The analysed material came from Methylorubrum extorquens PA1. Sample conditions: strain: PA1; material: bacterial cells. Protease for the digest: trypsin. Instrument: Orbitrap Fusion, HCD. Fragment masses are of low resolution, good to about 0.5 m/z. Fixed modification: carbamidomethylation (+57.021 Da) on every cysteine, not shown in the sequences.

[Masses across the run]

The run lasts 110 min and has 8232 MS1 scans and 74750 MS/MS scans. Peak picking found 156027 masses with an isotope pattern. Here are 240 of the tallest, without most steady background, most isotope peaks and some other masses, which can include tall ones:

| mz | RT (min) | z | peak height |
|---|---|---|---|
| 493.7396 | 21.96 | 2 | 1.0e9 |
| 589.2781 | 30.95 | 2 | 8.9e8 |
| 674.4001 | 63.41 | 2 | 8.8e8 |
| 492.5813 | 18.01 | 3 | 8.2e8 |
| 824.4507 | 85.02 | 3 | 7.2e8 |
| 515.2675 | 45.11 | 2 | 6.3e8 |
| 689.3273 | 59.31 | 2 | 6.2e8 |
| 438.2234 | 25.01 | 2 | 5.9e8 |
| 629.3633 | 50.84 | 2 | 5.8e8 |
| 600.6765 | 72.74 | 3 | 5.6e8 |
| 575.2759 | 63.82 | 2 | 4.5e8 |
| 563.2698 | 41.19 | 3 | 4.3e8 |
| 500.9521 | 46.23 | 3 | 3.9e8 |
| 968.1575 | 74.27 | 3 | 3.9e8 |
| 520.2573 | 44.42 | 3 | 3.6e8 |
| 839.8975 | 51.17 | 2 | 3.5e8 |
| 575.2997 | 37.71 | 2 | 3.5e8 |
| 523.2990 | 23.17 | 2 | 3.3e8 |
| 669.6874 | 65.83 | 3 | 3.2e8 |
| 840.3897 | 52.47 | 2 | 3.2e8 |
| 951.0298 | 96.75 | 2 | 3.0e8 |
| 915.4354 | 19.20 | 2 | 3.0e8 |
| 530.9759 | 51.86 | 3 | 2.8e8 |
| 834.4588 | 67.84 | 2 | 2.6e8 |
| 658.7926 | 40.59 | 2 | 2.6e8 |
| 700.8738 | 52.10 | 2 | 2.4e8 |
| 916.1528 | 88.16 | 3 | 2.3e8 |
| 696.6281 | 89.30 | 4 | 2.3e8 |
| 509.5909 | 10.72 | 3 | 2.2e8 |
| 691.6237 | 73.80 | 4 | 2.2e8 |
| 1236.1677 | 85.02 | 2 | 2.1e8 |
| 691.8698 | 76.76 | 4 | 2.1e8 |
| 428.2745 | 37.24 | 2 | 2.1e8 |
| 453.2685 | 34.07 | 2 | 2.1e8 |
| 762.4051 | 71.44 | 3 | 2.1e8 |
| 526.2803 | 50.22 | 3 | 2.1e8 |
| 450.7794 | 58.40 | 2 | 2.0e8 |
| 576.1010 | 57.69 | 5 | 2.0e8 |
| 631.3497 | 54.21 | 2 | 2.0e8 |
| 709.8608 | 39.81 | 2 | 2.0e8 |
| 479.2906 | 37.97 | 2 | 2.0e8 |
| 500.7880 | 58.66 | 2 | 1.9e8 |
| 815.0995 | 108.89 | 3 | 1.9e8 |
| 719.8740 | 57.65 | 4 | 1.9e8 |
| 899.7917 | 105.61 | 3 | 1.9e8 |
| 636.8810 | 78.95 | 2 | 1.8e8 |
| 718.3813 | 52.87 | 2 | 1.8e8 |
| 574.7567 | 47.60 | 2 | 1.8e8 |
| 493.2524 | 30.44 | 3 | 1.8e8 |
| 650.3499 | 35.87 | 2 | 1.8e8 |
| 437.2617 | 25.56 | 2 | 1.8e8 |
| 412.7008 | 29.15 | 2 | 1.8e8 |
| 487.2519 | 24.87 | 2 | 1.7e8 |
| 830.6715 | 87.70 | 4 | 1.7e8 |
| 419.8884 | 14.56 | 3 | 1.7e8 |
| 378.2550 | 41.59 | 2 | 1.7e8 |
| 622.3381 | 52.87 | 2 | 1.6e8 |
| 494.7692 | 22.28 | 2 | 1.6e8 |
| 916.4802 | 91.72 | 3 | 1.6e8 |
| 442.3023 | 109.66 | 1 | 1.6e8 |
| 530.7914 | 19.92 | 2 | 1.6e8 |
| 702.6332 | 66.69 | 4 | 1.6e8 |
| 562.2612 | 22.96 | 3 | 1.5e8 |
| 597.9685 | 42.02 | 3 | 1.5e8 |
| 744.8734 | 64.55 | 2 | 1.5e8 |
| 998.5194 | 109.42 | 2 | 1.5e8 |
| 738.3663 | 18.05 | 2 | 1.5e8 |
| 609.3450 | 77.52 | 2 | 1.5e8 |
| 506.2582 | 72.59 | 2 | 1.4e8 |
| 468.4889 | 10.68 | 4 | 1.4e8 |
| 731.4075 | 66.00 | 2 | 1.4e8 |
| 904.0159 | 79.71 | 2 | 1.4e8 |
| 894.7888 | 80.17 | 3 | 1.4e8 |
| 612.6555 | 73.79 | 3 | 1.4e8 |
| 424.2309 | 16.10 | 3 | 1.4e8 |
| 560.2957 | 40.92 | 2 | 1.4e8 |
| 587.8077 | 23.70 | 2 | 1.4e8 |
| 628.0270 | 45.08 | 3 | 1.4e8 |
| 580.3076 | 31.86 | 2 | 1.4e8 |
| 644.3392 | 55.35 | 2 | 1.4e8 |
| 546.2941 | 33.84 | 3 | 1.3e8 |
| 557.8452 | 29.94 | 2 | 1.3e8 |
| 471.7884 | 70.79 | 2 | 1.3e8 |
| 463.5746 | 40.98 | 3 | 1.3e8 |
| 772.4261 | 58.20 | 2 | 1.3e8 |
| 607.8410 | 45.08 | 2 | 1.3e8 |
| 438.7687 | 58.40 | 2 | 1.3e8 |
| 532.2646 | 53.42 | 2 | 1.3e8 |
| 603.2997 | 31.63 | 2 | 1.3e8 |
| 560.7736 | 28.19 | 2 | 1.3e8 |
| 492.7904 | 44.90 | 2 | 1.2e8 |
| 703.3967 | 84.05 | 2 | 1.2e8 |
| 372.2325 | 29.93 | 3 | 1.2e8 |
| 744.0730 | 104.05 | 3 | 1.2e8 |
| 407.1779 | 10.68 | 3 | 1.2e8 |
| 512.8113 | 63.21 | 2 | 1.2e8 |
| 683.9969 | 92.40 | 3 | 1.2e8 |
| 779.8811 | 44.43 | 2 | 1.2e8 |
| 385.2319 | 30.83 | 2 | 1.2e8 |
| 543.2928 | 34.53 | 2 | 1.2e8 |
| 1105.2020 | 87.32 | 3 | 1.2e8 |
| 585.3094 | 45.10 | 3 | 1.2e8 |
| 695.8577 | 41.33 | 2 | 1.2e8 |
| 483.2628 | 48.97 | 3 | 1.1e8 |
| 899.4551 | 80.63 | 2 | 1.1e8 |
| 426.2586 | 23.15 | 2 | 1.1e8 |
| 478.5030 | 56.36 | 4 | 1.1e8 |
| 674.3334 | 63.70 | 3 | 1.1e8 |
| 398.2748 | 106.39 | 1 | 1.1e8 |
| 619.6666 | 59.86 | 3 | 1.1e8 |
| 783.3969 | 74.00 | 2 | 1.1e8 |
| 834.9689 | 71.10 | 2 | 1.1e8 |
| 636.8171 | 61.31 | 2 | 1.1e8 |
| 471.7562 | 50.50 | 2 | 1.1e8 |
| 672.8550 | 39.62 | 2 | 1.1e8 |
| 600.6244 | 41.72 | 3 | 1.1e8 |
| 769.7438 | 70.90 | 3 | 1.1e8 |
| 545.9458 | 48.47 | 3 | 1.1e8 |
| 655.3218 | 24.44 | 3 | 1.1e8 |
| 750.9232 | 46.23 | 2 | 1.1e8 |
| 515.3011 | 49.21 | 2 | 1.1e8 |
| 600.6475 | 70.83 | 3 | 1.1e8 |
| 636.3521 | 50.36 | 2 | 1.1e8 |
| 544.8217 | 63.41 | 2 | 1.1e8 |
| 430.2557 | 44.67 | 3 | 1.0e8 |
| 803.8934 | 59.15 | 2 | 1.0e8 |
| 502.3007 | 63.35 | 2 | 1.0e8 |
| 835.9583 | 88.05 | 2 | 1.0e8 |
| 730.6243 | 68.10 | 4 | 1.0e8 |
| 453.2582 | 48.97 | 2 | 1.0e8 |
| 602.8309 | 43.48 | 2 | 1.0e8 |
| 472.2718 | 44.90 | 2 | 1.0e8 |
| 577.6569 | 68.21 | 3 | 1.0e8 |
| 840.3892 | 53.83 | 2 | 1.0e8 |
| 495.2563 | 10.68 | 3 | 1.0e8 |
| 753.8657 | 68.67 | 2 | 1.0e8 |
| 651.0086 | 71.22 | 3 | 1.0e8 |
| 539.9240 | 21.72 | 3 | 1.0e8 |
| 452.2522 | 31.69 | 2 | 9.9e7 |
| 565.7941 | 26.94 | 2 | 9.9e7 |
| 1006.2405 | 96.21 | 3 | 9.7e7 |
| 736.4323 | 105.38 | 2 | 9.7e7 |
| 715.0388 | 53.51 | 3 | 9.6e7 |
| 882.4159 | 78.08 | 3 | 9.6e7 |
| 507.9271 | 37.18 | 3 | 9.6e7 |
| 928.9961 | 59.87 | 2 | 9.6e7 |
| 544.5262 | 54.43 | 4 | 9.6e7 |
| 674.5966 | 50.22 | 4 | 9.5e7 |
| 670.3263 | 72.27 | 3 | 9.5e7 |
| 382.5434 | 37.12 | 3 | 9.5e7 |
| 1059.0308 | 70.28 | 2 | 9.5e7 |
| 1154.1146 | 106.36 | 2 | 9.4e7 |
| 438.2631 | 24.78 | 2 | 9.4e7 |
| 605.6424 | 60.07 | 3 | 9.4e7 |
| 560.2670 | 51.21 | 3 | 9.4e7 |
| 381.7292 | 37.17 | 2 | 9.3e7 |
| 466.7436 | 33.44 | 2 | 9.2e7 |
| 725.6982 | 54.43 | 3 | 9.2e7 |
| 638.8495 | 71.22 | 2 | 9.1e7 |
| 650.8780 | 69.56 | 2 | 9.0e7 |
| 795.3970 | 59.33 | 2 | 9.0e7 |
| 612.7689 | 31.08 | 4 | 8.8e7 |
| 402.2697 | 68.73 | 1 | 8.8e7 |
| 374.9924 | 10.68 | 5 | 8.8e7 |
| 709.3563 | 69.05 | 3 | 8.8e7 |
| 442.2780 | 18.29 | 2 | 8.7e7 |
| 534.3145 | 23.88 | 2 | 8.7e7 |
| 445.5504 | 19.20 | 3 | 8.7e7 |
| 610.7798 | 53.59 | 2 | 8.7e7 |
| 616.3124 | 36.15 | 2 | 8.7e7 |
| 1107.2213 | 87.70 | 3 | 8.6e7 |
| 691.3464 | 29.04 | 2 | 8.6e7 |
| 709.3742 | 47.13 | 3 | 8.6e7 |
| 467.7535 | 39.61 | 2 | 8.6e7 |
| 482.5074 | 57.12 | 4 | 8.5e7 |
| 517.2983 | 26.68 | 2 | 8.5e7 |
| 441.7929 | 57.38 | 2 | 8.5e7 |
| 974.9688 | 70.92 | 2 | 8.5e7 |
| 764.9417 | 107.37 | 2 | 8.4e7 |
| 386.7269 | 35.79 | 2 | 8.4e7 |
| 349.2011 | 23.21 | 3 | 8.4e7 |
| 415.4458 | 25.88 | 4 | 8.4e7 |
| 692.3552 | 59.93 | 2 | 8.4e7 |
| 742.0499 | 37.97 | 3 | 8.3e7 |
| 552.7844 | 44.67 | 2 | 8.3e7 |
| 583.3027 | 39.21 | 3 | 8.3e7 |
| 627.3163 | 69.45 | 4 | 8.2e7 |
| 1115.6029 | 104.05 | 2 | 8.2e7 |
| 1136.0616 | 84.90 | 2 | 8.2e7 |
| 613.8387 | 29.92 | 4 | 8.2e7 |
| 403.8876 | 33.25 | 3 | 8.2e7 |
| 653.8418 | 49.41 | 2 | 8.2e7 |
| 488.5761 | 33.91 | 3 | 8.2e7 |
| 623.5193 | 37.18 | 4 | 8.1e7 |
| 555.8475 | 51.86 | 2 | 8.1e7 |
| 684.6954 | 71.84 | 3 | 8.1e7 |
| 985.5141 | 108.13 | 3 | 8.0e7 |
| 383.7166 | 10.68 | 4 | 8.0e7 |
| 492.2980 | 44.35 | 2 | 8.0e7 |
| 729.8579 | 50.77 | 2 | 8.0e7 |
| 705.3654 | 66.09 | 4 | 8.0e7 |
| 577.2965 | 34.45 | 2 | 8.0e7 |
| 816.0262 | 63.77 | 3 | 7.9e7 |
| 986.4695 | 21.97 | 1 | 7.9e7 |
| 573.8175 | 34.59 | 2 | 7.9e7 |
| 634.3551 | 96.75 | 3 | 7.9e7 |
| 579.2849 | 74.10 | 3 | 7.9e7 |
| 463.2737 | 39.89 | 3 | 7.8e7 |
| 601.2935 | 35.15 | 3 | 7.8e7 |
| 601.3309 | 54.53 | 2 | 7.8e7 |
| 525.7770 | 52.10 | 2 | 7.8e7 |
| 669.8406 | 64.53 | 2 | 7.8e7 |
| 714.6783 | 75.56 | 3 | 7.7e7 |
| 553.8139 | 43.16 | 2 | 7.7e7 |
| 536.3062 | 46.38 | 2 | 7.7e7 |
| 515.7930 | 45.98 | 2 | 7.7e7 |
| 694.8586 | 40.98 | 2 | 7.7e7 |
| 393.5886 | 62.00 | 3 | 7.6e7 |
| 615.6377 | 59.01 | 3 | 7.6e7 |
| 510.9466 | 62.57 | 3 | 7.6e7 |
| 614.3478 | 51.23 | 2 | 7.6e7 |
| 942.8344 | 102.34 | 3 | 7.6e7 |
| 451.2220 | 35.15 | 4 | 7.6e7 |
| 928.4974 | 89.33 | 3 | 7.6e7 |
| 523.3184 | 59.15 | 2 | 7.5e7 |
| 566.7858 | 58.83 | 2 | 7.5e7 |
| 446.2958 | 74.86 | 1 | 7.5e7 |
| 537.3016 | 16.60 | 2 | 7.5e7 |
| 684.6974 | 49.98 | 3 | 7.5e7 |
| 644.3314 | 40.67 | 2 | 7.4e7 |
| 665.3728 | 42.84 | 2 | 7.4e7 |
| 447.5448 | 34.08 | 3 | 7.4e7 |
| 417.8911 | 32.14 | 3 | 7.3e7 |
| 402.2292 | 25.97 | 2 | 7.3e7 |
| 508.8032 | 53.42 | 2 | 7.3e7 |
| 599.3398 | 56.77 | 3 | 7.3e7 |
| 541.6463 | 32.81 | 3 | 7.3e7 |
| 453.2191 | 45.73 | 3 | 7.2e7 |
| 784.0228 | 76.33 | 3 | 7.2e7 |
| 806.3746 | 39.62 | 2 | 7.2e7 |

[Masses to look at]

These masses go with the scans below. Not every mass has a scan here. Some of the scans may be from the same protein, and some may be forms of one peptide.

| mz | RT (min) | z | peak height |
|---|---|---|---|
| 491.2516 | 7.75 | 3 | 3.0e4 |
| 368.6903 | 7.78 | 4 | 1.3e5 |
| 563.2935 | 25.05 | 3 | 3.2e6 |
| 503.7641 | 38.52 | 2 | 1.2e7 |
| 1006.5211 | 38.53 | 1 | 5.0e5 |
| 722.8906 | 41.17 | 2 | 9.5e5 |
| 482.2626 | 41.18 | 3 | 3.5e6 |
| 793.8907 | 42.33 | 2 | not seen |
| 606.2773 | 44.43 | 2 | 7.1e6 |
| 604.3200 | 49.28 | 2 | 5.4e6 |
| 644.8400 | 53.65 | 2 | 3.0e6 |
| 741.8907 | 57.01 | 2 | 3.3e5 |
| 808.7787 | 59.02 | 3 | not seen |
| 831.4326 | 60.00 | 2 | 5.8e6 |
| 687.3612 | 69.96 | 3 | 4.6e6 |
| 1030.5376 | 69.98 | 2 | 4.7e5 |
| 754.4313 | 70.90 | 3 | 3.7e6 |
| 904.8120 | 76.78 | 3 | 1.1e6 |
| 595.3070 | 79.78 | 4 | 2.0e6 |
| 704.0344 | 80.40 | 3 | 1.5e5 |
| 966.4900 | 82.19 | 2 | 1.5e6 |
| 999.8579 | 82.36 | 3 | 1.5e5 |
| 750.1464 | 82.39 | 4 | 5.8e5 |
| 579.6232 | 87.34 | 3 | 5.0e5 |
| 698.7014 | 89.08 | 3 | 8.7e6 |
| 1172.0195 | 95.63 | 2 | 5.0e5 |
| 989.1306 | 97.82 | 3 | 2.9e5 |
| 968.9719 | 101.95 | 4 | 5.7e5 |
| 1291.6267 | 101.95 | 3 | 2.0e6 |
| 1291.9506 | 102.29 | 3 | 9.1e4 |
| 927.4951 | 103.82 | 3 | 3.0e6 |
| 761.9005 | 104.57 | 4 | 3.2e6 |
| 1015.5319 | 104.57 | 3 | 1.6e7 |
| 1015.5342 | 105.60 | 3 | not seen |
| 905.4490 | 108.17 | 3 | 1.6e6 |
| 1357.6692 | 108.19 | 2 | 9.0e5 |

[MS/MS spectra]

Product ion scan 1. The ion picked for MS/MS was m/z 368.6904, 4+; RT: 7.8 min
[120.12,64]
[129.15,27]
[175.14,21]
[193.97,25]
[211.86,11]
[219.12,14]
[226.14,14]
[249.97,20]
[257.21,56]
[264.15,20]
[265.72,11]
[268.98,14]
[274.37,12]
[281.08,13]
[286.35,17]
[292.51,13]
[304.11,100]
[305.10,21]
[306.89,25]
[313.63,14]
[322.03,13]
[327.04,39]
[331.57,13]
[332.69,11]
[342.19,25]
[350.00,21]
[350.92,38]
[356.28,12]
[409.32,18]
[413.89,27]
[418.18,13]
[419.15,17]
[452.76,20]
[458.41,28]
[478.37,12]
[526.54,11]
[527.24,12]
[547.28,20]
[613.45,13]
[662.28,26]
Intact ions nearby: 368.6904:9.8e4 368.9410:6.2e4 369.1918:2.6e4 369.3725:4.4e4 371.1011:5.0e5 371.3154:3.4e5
Explained peaks: imm. F 120.12; y1 175.14; a2 219.12; y4^2 274.37; y2 304.11; b6^2 356.28; y3 419.15; y8^2 478.37; b9^2 527.24; y4 547.28; y10^2 613.45; y5 662.28
ID: VFNRHGVDKDER (99%)

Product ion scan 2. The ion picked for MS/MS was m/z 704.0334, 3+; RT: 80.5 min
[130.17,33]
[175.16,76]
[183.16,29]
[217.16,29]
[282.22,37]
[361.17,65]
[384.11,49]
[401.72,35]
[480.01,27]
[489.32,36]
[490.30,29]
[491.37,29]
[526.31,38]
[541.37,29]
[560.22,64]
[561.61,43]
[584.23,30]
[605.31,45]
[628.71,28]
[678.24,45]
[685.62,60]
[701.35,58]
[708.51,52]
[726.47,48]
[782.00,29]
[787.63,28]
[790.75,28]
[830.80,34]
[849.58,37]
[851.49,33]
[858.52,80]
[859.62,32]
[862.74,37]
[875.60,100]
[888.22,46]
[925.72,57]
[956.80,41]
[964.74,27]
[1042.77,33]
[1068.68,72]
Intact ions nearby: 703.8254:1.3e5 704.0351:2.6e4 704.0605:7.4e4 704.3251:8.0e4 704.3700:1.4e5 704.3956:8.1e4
Explained peaks: y1 175.16; b3 361.17; y6-H2O 526.31; y17^3 584.23; y12^2 605.31; y14^2 726.47; y9 858.52; y9 iso1 859.62; y17^2 875.60
ID: M(ox)NVGQILETHLGWAAAGLGR (90%)

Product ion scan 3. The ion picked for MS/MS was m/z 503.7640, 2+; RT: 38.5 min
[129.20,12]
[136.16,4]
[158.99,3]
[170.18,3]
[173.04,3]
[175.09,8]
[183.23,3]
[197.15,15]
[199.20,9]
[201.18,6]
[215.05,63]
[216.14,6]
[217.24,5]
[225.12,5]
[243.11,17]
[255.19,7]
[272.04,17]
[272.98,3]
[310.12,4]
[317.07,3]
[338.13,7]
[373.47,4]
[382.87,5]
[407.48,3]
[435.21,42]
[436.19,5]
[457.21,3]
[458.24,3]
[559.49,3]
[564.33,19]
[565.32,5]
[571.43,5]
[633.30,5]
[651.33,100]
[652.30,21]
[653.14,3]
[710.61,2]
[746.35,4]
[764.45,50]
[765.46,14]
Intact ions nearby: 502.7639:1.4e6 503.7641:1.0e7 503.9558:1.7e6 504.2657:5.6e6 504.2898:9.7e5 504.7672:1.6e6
Explained peaks: imm. Y 136.16; y1 175.09; a2 215.05; b2-H2O 225.12; b2 243.11; y2-NH3 255.19; y2 272.04; b3-H2O 338.13; y6^2 382.87; y3 435.21; y3 iso1 436.19; y4 564.33; y4 iso1 565.32; y5-H2O 633.30; y5 651.33; y5 iso1 652.30; y6-H2O 746.35; y6 764.45; y6 iso1 765.46
ID: EIISEYPR (99%)

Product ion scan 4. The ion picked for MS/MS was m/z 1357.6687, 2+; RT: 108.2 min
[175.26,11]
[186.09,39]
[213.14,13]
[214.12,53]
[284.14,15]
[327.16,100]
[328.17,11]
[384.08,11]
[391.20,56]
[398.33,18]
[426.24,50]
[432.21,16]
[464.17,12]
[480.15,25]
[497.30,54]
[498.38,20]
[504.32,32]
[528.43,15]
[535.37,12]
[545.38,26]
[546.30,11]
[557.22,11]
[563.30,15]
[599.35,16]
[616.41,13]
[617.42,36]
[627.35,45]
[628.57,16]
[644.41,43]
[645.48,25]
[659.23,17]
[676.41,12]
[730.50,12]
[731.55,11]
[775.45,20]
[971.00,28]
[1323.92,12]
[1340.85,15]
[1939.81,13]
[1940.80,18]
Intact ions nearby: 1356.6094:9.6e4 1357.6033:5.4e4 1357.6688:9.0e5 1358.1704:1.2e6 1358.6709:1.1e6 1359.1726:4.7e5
Explained peaks: y1 175.26; a2 186.09; b2 214.12; b3 327.16; y3 391.20; a4 398.33; b4 426.24; b5-NH3 480.15; b5 497.30; b5 iso1 498.38; y4 504.32; y5-H2O 599.35; a6 616.41; y5 617.42; b6-NH3 627.35; b6 644.41; y6 730.50; b7 775.45; y16 1939.81; y16 iso1 1940.80
ID: NVLVAFMPWNGYNFEDSILLSER (99%)

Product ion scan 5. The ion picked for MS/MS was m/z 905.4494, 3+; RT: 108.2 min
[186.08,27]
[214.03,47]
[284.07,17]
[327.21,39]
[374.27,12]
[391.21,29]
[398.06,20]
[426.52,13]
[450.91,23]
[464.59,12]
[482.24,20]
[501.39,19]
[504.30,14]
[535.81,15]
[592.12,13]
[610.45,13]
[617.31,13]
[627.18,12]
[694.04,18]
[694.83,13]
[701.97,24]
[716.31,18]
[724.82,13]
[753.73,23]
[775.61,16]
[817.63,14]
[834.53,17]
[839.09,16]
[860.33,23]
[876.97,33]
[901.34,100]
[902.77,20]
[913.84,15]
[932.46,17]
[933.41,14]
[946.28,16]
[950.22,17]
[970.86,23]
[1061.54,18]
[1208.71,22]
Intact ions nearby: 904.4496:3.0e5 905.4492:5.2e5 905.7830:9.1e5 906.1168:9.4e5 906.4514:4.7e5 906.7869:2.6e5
Same neutral mass as scan 4, in a different charge state and at about the same time. Recurring here: scan 4's b2, b3, b7, y3, y4 and y5.
Explained peaks: a2 186.08; b2 214.03; b3 327.21; y3-NH3 374.27; y3 391.21; y4 504.30; y5 617.31; b13^2 753.73; b7 775.61; y7 817.63; y8 932.46; y16^2 970.86; y9 1061.54; y10 1208.71
ID: NVLVAFMPWNGYNFEDSILLSER (99%)

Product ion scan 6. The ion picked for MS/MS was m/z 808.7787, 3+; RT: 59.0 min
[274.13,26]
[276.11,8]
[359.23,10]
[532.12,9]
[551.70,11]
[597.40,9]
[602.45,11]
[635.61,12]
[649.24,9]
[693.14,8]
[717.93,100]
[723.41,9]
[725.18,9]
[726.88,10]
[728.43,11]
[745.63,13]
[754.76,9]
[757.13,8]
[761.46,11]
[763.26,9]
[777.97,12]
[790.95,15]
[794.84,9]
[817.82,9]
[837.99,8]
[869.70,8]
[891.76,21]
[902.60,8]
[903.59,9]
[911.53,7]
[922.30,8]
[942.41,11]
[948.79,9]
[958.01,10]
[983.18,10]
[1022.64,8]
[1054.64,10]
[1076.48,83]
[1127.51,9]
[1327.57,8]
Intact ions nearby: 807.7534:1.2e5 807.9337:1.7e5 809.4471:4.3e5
Explained peaks: y2 or b3 274.13; b10^2 or b16^3 551.70; y5-H2O 597.40; b12^2 649.24; y20^3 or b21^3 717.93; b14^2 726.88; b7-NH3 728.43; y18^2 948.79; y20^2 or b21^2 1076.48; y11 1127.51
ID: ASDVRDTSLRVPPGVTGTIVEVR (90%)

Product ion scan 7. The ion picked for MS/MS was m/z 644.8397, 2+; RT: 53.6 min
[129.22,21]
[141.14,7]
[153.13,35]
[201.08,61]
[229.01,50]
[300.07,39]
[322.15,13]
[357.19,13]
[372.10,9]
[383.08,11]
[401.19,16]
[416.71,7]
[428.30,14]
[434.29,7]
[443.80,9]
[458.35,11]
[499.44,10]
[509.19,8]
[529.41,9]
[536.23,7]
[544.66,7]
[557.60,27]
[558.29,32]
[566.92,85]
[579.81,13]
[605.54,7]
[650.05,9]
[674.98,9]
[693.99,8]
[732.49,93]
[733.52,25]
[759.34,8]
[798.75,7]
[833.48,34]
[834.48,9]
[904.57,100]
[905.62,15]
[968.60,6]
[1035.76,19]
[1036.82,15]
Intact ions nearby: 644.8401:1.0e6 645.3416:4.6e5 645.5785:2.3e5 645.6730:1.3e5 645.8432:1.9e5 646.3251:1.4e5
Explained peaks: a2 or y1-H2O 129.22; a4 357.19; a5 428.30; y9-H2O^2 443.80; y5 536.23; y11^2 566.92; y7 732.49; y7 iso1 733.52; y8 833.48; y8 iso1 834.48; y9 904.57; y9 iso1 905.62; y10 1035.76; y10 iso1 1036.82
ID: GVPMATPVFNGAK (99%)

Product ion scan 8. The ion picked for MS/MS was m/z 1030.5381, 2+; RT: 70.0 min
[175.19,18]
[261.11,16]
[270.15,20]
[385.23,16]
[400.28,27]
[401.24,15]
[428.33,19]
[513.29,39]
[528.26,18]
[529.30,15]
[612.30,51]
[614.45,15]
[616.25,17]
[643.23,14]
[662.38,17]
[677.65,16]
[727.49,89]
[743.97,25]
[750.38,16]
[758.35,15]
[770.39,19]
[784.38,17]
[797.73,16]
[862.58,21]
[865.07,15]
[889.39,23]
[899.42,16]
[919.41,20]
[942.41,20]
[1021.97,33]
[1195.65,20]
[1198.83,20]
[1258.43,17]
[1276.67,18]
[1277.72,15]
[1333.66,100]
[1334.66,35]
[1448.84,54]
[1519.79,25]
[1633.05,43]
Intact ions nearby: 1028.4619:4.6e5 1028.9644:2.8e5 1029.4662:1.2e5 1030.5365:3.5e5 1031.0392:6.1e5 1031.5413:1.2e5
Explained peaks: y1 175.19; a4 400.28; b4 428.33; a5 513.29; b6 612.30; b7 727.49; b8 784.38; y8 862.58; parent-H2O^2 1021.97; b12 1198.83; y12 1276.67; y12 iso1 1277.72; y13 1333.66; y13 iso1 1334.66; y14 1448.84; y15 1519.79; y16 1633.05
ID: KGEIIADGPSTEFGELALGR (90%)

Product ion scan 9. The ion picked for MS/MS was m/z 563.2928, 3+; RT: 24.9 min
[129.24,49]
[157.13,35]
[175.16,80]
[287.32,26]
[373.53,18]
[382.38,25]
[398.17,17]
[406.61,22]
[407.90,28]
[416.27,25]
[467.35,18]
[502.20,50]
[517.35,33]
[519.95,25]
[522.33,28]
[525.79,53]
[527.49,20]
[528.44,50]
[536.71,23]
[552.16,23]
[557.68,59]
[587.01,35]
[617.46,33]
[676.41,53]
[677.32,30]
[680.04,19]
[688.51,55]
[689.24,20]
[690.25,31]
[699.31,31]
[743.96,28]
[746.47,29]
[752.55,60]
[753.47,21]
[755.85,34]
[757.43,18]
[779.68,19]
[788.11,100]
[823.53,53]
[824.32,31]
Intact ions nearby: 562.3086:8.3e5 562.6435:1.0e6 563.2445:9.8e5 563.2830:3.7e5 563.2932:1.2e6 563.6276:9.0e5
Explained peaks: y1 175.16; y6^2 373.53; b7^2 407.90; y12^3 502.20; y13^3 525.79; b9-H2O^2 527.49; b9^2 536.71; parent-H2O^3 557.68; b10^2 587.01; y5 617.46; y11^2 688.51; b6 699.31; y12^2 752.55; b13^2 757.43; y13^2 788.11
ID: LAKDRDDEQTILDR (99%)

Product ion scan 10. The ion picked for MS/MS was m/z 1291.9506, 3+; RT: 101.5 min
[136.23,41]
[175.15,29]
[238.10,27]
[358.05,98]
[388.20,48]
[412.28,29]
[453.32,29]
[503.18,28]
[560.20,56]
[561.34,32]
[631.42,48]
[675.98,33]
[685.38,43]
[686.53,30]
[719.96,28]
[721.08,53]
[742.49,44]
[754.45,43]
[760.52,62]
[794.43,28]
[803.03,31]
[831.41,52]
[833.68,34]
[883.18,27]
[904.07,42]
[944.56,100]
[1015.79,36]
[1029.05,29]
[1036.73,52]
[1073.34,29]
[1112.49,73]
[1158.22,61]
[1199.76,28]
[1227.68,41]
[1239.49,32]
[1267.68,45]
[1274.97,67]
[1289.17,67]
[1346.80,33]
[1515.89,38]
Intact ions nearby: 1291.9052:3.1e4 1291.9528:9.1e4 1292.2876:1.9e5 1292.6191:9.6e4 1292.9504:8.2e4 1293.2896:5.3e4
Explained peaks: imm. Y 136.23; y1 175.15; b3 358.05; y3 388.20; b4-H2O 453.32; y4 503.18; y5 560.20; y6 631.42; y7 760.52; y8 831.41; y9 944.56; y10 1015.79; y20^2 1036.73; y30-H2O^3 1073.34; b11 1239.49; y13 1346.80
ID: NQDIAPLRAEMEAIYSPSELEGLSDEALAEAGN(deam)NVR (85%); else NQDIAPLRAEMEAIYSPSELEGLSDEALAEAGNN(deam)VR (5%)
The site of the modification is ambiguous.

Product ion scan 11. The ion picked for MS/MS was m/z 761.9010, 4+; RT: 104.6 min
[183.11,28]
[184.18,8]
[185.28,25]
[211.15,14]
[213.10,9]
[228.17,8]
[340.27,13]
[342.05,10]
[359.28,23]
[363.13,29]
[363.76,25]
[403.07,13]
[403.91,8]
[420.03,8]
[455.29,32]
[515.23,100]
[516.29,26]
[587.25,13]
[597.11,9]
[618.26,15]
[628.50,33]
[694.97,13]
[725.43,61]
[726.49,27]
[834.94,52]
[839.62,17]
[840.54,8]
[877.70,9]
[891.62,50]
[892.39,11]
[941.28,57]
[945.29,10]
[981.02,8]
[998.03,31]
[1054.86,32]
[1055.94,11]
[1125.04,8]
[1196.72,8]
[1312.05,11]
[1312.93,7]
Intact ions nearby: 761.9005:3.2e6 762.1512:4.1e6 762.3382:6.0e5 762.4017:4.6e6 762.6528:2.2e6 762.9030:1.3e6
Explained peaks: a2 185.28; b2 213.10; y3 359.28; y5 515.23; y5 iso1 516.29; y6 628.50; y7 725.43; y7 iso1 726.49; y8 839.62; y8 iso1 840.54; b17^2 941.28; y26^3 or y18^2 945.29; y24^2 1312.05
ID: IVPIEDMPFLEDGTHADIVLNPLGVPSR (90%)

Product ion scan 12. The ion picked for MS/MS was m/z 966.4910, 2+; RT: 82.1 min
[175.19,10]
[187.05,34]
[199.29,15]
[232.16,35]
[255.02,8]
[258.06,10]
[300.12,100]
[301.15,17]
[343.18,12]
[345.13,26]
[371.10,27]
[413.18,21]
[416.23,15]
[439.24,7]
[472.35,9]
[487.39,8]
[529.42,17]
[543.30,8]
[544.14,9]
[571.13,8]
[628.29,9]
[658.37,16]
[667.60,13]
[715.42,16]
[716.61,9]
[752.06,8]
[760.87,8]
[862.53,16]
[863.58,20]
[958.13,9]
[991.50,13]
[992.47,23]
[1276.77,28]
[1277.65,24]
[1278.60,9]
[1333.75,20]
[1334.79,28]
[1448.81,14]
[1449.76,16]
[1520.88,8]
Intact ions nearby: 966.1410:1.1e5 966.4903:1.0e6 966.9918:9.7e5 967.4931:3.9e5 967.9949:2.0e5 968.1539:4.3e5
Compared with scan 8, this peptide measures about 128.09 Da lighter. Shared peaks include scan 8's y1, y8, y12, y13 and y14. Moved by the same mass: that scan's b4 to 300.12 (b3 here).
Explained peaks: y1 175.19; b2 187.05; y2 232.16; b3 300.12; y3 345.13; b4 413.18; y4 416.23; y9-H2O^2 487.39; y5 529.42; a6 571.13; a7 628.29; y6 658.37; y13^2 667.60; y7 715.42; y7 iso1 716.61; y8 862.53; y9 991.50; y12 1276.77; y12 iso1 1277.65; y13 1333.75; y14 1448.81
ID: GEIIADGPSTEFGELALGR (99%)

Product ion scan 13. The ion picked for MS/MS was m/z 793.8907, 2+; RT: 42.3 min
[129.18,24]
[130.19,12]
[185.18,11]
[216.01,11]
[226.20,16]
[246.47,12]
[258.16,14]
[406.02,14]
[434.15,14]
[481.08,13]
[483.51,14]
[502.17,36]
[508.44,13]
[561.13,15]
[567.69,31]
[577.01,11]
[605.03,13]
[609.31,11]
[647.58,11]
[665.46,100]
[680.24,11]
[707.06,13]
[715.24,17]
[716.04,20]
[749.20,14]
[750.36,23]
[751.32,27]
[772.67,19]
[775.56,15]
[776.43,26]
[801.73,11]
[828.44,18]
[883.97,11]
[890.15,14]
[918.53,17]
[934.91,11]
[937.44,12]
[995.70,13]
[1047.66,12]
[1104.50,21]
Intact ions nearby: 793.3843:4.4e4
Explained peaks: a1 or y1-H2O 129.18; b2 258.16; b4 483.51; y4 502.17; y12^2 665.46; y13^2 716.04; y8 918.53; y9 1047.66; y10 1104.50
ID: (carb)-ITPKGESPMTPEEK (35%)

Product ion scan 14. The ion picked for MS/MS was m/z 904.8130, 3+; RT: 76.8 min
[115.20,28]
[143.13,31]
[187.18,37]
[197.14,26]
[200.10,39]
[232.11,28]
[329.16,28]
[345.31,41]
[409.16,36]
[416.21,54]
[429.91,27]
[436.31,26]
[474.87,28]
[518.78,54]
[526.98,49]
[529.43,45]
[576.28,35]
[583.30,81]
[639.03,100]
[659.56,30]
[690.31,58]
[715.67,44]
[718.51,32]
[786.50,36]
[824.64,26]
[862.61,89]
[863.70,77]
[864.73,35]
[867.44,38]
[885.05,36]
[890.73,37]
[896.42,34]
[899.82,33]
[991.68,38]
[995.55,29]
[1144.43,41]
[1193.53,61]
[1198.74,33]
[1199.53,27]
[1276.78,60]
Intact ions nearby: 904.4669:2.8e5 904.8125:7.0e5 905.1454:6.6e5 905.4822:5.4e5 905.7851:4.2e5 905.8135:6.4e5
Against scan 12, the neutral mass is about 780.45 Da heavier. Shared peaks include scan 12's y2, y3, y4, y5, y7, y8, y9 and y12.
Explained peaks: a1 115.20; b1 143.13; b2 200.10; y2 232.11; b3 329.16; y3 345.31; y4 416.21; y5 529.43; y12^2 639.03; b13^2 690.31; y7 715.67; y8 862.61; y9 991.68; y22^2 1144.43; y12 1276.78
ID: (carb)-VGEPVKKGEIIADGPSTEFGELALGR (80%)

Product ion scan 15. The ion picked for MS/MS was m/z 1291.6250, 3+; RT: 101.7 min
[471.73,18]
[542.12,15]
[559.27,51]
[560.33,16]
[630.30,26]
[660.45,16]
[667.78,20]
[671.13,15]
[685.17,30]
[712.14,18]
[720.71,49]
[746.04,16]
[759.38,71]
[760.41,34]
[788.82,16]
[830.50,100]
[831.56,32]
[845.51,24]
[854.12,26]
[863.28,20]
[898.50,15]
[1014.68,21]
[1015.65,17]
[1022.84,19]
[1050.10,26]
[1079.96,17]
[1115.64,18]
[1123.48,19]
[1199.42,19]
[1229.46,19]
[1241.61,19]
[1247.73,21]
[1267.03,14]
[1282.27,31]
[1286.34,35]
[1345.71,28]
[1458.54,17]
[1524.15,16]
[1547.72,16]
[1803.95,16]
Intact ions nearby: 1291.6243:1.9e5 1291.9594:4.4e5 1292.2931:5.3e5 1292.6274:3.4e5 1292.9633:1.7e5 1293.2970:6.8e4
Explained peaks: y5 559.27; y5 iso1 560.33; y6 630.30; b12^2 685.17; b13^2 720.71; y7 759.38; y7 iso1 760.41; y8 830.50; y8 iso1 831.56; y10 1014.68; y21^2 1079.96; y12-NH3 1241.61; y13 1345.71; y14 1458.54
ID: NQDIAPLRAEMEAIYSPSELEGLSDEALAEAGNNVR (90%)

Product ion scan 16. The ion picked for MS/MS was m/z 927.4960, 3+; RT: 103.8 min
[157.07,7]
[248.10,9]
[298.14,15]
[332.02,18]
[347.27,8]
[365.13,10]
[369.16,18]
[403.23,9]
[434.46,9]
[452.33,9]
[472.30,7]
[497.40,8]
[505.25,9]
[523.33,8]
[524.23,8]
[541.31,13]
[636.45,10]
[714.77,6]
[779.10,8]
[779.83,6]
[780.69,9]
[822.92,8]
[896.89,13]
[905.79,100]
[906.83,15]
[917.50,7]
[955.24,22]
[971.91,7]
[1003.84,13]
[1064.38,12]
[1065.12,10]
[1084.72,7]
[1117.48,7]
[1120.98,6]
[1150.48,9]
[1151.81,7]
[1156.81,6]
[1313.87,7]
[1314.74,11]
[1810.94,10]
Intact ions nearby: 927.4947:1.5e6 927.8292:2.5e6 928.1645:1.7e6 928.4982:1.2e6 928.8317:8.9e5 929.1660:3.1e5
Explained peaks: a2 157.07; y2 248.10; b3 298.14; y3 347.27; b4 369.16; b5-H2O 452.33; b6-H2O 523.33; b6 541.31; y14^2 779.10; y17-NH3^2 or y17-H2O^2 896.89; y17^2 905.79; y18^2 955.24; y20^2 1064.38; b22^2 1117.48; y21^2 1120.98; y10 1150.48
ID: SPLATALFAVPGVSGVYFGHDFISVTK (99%)

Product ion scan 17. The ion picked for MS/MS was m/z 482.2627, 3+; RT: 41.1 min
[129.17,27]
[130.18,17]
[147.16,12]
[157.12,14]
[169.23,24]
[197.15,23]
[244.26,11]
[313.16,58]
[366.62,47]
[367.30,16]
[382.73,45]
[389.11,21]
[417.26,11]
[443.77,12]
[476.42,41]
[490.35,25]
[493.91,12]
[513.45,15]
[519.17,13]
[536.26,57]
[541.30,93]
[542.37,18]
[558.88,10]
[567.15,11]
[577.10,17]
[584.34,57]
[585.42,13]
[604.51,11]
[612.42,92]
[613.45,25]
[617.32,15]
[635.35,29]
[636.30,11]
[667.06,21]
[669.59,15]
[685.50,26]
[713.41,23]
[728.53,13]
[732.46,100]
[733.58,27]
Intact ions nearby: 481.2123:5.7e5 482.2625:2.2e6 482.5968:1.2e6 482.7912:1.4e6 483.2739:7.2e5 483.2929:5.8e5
Against scan 7, the neutral mass is about 156.10 Da heavier. The peaks in common include scan 7's y5, y7 and y11^2.
Explained peaks: y1 147.16; b3^2 157.12; b2-NH3 197.15; b3 313.16; y7^2 366.62; y4 389.11; y8^2 417.26; parent-H2O^3 476.42; y5 536.26; b5 541.30; b5 iso1 542.37; y11^2 567.15; a6 584.34; b6 612.42; b6 iso1 613.45; y6-H2O 617.32; y6 635.35; y6 iso1 636.30; b7 713.41; y7 732.46; y7 iso1 733.58
ID: RGVPMATPVFNGAK (99%)

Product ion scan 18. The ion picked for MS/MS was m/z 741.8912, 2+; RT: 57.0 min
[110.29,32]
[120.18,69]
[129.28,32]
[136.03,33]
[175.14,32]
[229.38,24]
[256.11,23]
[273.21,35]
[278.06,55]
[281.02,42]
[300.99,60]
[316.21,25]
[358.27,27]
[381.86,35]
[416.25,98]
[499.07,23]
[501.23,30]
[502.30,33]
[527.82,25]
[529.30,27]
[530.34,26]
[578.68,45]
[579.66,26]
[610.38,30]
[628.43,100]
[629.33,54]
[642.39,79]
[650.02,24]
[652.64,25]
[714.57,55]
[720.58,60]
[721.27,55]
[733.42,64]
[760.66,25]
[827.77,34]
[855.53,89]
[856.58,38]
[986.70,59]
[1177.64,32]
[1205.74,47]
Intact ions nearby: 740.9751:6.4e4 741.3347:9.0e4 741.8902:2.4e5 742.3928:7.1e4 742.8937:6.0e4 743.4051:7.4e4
Explained peaks: none
ID: none found

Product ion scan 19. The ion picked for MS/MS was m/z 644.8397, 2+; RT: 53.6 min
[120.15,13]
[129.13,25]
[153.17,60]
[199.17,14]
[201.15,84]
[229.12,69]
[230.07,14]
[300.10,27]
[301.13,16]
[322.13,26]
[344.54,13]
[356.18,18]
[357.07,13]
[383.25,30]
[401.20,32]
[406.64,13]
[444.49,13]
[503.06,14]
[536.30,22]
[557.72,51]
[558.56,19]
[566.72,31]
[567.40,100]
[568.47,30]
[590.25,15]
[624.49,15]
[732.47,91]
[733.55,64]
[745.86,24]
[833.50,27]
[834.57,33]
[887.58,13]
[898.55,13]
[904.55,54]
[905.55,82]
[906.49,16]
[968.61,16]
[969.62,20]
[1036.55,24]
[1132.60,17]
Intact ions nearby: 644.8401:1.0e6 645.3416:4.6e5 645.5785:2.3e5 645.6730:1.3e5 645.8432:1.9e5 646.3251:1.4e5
The same precursor as scan 7 and at about the same time. The peaks in common include that scan's y5, y7, y8, y9 and y11^2.
Explained peaks: imm. F 120.15; a2 or y1-H2O 129.13; y2-NH3 201.15; y5 536.30; y11^2 566.72; y7 732.47; y8 833.50; y9-NH3 887.58; y9 904.55; y11 1132.60
ID: GVPMATPVFNGAK (90%)

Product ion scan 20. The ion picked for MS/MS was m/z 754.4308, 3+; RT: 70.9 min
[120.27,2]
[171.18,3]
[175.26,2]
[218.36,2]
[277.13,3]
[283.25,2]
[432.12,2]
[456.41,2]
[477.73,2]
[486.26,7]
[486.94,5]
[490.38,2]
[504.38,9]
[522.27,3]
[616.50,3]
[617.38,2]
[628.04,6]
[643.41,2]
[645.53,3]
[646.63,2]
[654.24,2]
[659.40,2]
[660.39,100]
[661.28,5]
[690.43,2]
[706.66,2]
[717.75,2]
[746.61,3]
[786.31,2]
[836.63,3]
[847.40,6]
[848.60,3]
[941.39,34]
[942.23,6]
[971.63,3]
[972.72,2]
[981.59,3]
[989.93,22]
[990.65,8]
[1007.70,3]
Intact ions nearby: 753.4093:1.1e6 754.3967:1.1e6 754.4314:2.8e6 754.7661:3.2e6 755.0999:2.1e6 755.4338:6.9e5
Explained peaks: imm. F 120.27; b2 171.18; y9^2 486.26; y17^3 628.04; y18^3 660.39; y7 746.61; y17^2 941.39; y9 971.63; y9 iso1 972.72; y18^2 989.93
ID: LGLPPITRPTPFPQNSLSAVR (90%)

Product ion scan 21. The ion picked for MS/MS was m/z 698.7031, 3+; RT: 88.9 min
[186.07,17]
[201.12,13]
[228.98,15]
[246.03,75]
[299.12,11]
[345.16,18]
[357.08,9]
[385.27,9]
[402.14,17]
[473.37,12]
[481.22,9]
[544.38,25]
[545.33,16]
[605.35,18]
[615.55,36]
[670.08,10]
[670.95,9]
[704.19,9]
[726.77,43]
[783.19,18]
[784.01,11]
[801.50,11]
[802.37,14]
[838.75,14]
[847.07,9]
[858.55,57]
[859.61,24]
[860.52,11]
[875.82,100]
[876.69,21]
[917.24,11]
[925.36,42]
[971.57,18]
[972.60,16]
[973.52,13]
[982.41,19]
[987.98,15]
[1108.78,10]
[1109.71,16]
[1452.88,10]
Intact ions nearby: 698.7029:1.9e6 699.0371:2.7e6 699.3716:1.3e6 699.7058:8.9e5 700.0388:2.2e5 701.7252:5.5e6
Against scan 2, this peptide measures about 15.99 Da lighter. The peaks in common include scan 2's y9, y12^2 and y14^2.
Explained peaks: b2-NH3 228.98; b2 246.03; y3 or b3 345.16; y4-NH3 or b4-NH3 385.27; b4 or y4 402.14; y5 473.37; y6 544.38; y12^2 605.35; y7 615.55; y13^2 670.08; y14^2 726.77; y15^2 783.19; y8 801.50; b15-H2O^2 802.37; y16^2 or b16^2 847.07; y9 858.55; y9 iso1 859.61; y17^2 or b17^2 875.82; y18^2 925.36; y10 971.57; y19^2 982.41; y11 1108.78
ID: MNVGQILETHLGWAAAGLGR (99%)

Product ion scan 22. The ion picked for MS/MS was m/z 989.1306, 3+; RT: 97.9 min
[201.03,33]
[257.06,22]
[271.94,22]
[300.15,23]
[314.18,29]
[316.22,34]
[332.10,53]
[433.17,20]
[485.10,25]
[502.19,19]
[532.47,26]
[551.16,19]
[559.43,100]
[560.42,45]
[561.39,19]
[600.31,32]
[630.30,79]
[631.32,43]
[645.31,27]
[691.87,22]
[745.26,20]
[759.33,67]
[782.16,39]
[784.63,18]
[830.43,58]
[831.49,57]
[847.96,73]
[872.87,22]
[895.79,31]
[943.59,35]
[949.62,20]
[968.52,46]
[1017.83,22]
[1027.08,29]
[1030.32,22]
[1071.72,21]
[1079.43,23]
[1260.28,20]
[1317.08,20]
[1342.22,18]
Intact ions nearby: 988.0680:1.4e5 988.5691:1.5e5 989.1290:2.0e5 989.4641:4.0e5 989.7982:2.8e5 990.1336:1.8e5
Relative to scan 15, this peptide measures about 907.48 Da lighter. Shared peaks include that scan's y5, y6, y7 and y8.
Explained peaks: b2 201.03; y2-NH3 257.06; b3-H2O 314.18; b3 332.10; a4 433.17; y4 502.19; y5 559.43; y5 iso1 560.42; y6 630.30; y6 iso1 631.32; b6 645.31; b14-H2O^2 745.26; y7 759.33; y8 830.43; y9 943.59; y20-H2O^2 1027.08; b10 1079.43
ID: AEMEAIYSPSELEGLSDEALAEAGNNVR (90%)

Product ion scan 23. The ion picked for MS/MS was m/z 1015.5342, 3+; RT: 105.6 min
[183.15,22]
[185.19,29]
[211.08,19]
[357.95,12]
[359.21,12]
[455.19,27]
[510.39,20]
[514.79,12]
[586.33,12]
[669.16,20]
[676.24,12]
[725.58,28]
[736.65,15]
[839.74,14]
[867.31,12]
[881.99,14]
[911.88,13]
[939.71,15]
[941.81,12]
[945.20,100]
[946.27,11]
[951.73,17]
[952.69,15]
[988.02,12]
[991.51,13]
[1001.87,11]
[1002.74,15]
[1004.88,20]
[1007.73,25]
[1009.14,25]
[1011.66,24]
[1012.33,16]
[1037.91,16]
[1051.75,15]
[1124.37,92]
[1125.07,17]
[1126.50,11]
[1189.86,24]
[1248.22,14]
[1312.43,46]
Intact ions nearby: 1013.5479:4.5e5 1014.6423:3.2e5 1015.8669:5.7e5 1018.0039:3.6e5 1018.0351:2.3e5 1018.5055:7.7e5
Explained peaks: a2 185.19; y3 359.21; y13^2 676.24; y7 725.58; y26^3 945.20; y10 1051.75; y21^2 1124.37; y22^2 1189.86
ID: IVPIEDMPFLEDGTHADIVLNPLGVPSR (90%)

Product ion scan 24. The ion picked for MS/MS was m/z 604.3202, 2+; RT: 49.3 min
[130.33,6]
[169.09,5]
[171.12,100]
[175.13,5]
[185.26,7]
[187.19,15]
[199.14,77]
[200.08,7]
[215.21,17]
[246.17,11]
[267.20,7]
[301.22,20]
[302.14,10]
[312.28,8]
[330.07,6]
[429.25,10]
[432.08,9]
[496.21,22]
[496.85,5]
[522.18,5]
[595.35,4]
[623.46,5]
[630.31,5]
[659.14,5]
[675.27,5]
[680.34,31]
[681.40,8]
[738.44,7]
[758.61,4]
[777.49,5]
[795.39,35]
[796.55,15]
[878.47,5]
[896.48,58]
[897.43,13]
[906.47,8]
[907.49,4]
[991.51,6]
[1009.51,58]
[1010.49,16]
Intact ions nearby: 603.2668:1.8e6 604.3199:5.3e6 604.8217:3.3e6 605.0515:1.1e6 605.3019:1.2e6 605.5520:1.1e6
Explained peaks: a2 171.12; y1 175.13; b2 199.14; y2 246.17; b3 312.28; y9-H2O^2 496.21; y4 522.18; parent-H2O^2 595.35; y5 623.46; y6 680.34; y6 iso1 681.40; y7-H2O 777.49; y7 795.39; y7 iso1 796.55; y8-H2O 878.47; y8 896.48; y8 iso1 897.43; y9-H2O 991.51; y9 1009.51; y9 iso1 1010.49
ID: VVLTDGTFEAR (99%)

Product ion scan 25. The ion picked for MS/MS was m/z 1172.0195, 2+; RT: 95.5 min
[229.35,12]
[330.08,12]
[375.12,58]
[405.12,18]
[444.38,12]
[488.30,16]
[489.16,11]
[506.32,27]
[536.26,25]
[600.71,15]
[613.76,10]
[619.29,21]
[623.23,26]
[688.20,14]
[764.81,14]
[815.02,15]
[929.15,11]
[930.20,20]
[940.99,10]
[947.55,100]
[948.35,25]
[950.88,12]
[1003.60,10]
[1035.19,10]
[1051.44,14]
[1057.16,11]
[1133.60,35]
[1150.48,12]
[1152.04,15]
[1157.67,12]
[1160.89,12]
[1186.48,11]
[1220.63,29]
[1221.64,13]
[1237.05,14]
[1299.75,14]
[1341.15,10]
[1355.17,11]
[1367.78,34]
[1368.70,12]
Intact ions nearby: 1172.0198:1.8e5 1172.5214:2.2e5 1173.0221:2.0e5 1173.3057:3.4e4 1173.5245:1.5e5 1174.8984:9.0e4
Explained peaks: b3 375.12; y3 405.12; b4-H2O 488.30; b4 506.32; y4 536.26; b5 619.29; y5 623.23; y8 947.55; y8 iso1 948.35; y10 1133.60; y11 1220.63; y11 iso1 1221.64; y12 1367.78; y12 iso1 1368.70
ID: MNEMIEDIFSGEPNLSMTER (99%)

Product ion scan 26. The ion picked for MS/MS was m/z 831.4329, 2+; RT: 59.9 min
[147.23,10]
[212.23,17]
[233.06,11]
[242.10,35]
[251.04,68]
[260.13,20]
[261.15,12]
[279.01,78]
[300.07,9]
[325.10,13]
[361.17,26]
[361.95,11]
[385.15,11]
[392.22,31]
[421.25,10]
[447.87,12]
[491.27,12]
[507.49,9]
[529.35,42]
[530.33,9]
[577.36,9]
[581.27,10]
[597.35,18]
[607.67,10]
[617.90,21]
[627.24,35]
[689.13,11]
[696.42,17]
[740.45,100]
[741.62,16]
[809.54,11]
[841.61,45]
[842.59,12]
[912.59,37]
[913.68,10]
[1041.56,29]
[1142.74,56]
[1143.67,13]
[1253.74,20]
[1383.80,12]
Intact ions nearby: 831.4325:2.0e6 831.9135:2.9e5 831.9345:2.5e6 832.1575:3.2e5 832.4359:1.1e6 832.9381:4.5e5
Explained peaks: y1 147.23; y2-H2O 242.10; a2 251.04; y2 260.13; b2 279.01; y3 361.17; b3 392.22; y8^2 421.25; y9-H2O^2 447.87; y5 529.35; y5 iso1 530.33; y7 740.45; y7 iso1 741.62; y8 841.61; y8 iso1 842.59; y9 912.59; y9 iso1 913.68; y10 1041.56; y11 1142.74; y11 iso1 1143.67; y12-NH3 1253.74; y13 1383.80
ID: MFIQTEATPNPATLK (99%)

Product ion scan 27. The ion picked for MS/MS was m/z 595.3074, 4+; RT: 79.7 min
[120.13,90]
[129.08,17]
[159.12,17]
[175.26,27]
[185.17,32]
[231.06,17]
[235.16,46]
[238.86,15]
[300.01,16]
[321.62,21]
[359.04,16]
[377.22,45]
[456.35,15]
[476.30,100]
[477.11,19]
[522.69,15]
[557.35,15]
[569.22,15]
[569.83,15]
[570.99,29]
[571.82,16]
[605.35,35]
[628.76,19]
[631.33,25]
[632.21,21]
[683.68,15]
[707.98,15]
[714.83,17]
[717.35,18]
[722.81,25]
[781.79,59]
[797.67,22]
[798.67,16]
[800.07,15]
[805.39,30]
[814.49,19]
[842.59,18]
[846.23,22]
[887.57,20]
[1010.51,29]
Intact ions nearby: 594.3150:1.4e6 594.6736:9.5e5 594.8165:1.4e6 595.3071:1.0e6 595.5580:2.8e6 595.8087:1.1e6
Explained peaks: imm. F 120.13; y1 175.26; a2 185.17; y4^2 238.86; y3 377.22; b4 456.35; y4 476.30; y4 iso1 477.11; y5 605.35; y13^2 781.79; b15^2 887.57; y8 1010.51
ID: IVKDDVFTSIHIEEFEVMAR (99%)

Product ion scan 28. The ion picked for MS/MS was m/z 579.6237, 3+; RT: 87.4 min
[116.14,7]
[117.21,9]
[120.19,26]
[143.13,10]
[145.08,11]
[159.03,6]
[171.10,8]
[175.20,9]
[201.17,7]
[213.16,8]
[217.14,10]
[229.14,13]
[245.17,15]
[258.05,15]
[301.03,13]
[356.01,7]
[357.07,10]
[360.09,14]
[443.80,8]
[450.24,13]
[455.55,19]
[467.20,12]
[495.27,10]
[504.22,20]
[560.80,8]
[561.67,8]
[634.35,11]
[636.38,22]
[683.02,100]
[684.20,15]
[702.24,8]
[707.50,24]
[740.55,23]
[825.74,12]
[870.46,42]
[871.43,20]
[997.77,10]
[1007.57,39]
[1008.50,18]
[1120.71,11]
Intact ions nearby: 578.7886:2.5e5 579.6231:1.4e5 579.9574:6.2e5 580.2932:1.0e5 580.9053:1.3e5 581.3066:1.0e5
Explained peaks: imm. F 120.19; b2 145.08; imm. W 159.03; y1 175.20; y2-NH3 229.14; b3 258.05; y4 450.24; y8^2 504.22; y9^2 560.80; y10^2 634.35; y5 636.38; y11^2 683.02; y6 707.50; y12^2 740.55; y14^2 825.74; y7 870.46; y7 iso1 871.43; y8 1007.57; y8 iso1 1008.50; y9 1120.71
ID: SGIDPFLHYAWFGAR (50%); else SGLDPFLHYAWFGAR (50%)
The sequence fits with Ile and with Leu.

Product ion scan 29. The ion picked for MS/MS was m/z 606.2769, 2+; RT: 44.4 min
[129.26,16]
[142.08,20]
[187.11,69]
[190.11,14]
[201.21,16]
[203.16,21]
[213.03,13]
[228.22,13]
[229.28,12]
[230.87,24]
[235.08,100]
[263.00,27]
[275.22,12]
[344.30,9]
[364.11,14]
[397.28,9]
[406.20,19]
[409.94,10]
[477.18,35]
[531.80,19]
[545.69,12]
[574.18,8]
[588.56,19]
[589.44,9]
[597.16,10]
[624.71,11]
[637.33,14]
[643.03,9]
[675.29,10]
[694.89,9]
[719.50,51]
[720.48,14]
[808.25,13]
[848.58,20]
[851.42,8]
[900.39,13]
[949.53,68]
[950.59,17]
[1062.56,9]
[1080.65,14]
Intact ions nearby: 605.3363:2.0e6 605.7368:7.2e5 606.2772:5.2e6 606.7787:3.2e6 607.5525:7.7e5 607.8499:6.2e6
Explained peaks: a2 235.08; b2 263.00; y2 275.22; b3 364.11; y3 406.20; y4 477.18; parent-H2O^2 597.16; y6 719.50; y6 iso1 720.48; y7 848.58; y8 949.53; y8 iso1 950.59; y9-H2O 1062.56; y9 1080.65
ID: MMTEIEAMQK (99%)

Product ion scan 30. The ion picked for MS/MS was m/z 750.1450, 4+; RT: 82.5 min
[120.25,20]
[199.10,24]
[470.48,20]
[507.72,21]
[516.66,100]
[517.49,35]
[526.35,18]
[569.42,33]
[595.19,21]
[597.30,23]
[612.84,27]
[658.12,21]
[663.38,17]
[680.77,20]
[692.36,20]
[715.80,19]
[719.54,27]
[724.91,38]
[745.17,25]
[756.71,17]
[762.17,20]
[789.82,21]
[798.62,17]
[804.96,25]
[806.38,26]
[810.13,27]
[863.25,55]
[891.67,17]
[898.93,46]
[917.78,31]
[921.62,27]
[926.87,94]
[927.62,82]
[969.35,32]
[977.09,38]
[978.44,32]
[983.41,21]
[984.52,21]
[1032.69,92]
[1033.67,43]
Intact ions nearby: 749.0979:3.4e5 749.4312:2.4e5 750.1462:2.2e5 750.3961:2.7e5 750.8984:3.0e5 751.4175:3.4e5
Explained peaks: imm. F 120.25; b6 692.36; b13-H2O^2 715.80; y6 719.54; b13^2 724.91; b14^2 798.62; y7 806.38; b15^2 863.25; b16^2 898.93; b17^2 926.87; y18^2 969.35; b18^2 983.41; y9 1032.69; y9 iso1 1033.67
ID: TKVYEAIVRGDDTFEAGIPESFNVLVK (90%)

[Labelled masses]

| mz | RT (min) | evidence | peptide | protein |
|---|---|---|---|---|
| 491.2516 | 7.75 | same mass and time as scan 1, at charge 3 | VFNRHGVDKDER | rpoB |
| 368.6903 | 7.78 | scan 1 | VFNRHGVDKDER | rpoB |
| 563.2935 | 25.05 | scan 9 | LAKDRDDEQTILDR | rpoB |
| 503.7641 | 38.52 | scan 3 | EIISEYPR | rpoB |
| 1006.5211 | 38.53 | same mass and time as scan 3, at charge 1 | EIISEYPR | rpoB |
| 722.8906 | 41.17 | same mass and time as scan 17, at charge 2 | RGVPMATPVFNGAK | rpoB |
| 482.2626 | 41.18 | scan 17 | RGVPMATPVFNGAK | rpoB |
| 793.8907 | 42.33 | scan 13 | (carb)-ITPKGESPMTPEEK (only a guess) | rpoB, if the peptide is right |
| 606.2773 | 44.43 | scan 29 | MMTEIEAMQK | rpoB |
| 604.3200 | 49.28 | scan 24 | VVLTDGTFEAR | NifU family protein (A0A1S1P615) |
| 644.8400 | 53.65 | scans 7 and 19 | GVPMATPVFNGAK | rpoB |
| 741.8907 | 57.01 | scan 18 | no label | - |
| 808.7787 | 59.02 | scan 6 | ASDVRDTSLRVPPGVTGTIVEVR | rpoB |
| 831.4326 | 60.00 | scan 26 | MFIQTEATPNPATLK | NifU family protein (A0A1S1P615) |
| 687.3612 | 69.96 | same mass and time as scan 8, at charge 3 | KGEIIADGPSTEFGELALGR | rpoB |
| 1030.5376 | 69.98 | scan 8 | KGEIIADGPSTEFGELALGR | rpoB |
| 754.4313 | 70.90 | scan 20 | LGLPPITRPTPFPQNSLSAVR | 2-hydroxychromene-2-carboxylate isomerase (A0AAX3WLA9) |
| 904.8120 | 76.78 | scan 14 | (carb)-VGEPVKKGEIIADGPSTEFGELALGR (uncertain) | rpoB, if the peptide is right |
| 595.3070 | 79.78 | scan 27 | IVKDDVFTSIHIEEFEVMAR | rpoB |
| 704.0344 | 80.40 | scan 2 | M(ox)NVGQILETHLGWAAAGLGR | rpoB |
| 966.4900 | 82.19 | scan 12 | GEIIADGPSTEFGELALGR | rpoB |
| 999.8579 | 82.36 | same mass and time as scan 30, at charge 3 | TKVYEAIVRGDDTFEAGIPESFNVLVK | rpoB |
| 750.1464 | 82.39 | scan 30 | TKVYEAIVRGDDTFEAGIPESFNVLVK | rpoB |
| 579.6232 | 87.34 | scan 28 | SGIDPFLHYAWFGAR (I or L uncertain) | Glycosyl transferase family 2 (A0AAX3WGS8) |
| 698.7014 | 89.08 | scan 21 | MNVGQILETHLGWAAAGLGR | rpoB |
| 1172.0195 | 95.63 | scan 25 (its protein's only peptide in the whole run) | MNEMIEDIFSGEPNLSMTER | DUF2892 domain-containing protein (A0A1S1P3U5) (rests on one peptide) |
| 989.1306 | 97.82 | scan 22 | AEMEAIYSPSELEGLSDEALAEAGNNVR | rpoB |
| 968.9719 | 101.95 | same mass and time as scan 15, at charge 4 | NQDIAPLRAEMEAIYSPSELEGLSDEALAEAGNNVR | rpoB |
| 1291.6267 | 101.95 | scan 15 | NQDIAPLRAEMEAIYSPSELEGLSDEALAEAGNNVR | rpoB |
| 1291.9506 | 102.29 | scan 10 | NQDIAPLRAEMEAIYSPSELEGLSDEALAEAGN(deam)NVR (site uncertain) | rpoB |
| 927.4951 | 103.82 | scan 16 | SPLATALFAVPGVSGVYFGHDFISVTK | NifU family protein (A0A1S1P615) |
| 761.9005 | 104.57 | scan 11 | IVPIEDMPFLEDGTHADIVLNPLGVPSR | rpoB |
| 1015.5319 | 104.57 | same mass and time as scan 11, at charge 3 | IVPIEDMPFLEDGTHADIVLNPLGVPSR | rpoB |
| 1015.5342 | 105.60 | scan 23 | IVPIEDMPFLEDGTHADIVLNPLGVPSR | rpoB |
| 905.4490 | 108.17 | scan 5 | NVLVAFMPWNGYNFEDSILLSER | rpoB |
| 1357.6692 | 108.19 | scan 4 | NVLVAFMPWNGYNFEDSILLSER | rpoB |

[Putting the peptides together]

- Scans 1, 2, 3, 4, 5, 6, 7, 8, 9, 10, 11, 12, 15, 17, 19, 21, 22, 23, 27, 29 and 30: 16 peptides of DNA-directed RNA polymerase subunit beta (rpoB, A9W8N8, Methylorubrum extorquens). These scans cover residues 786-848, 917-951, 963-976, 1007-1014, 1027-1036, 1099-1146, 1158-1207 and 1318-1344 of its 1376 residues. Scans 13 and 14 may belong here too.
- Scans 16, 24 and 26: 3 peptides of NifU family protein (BK022_10480, A0A1S1P615, Methylorubrum extorquens). These scans cover residues 1-15, 21-31 and 39-65 of its 188 residues.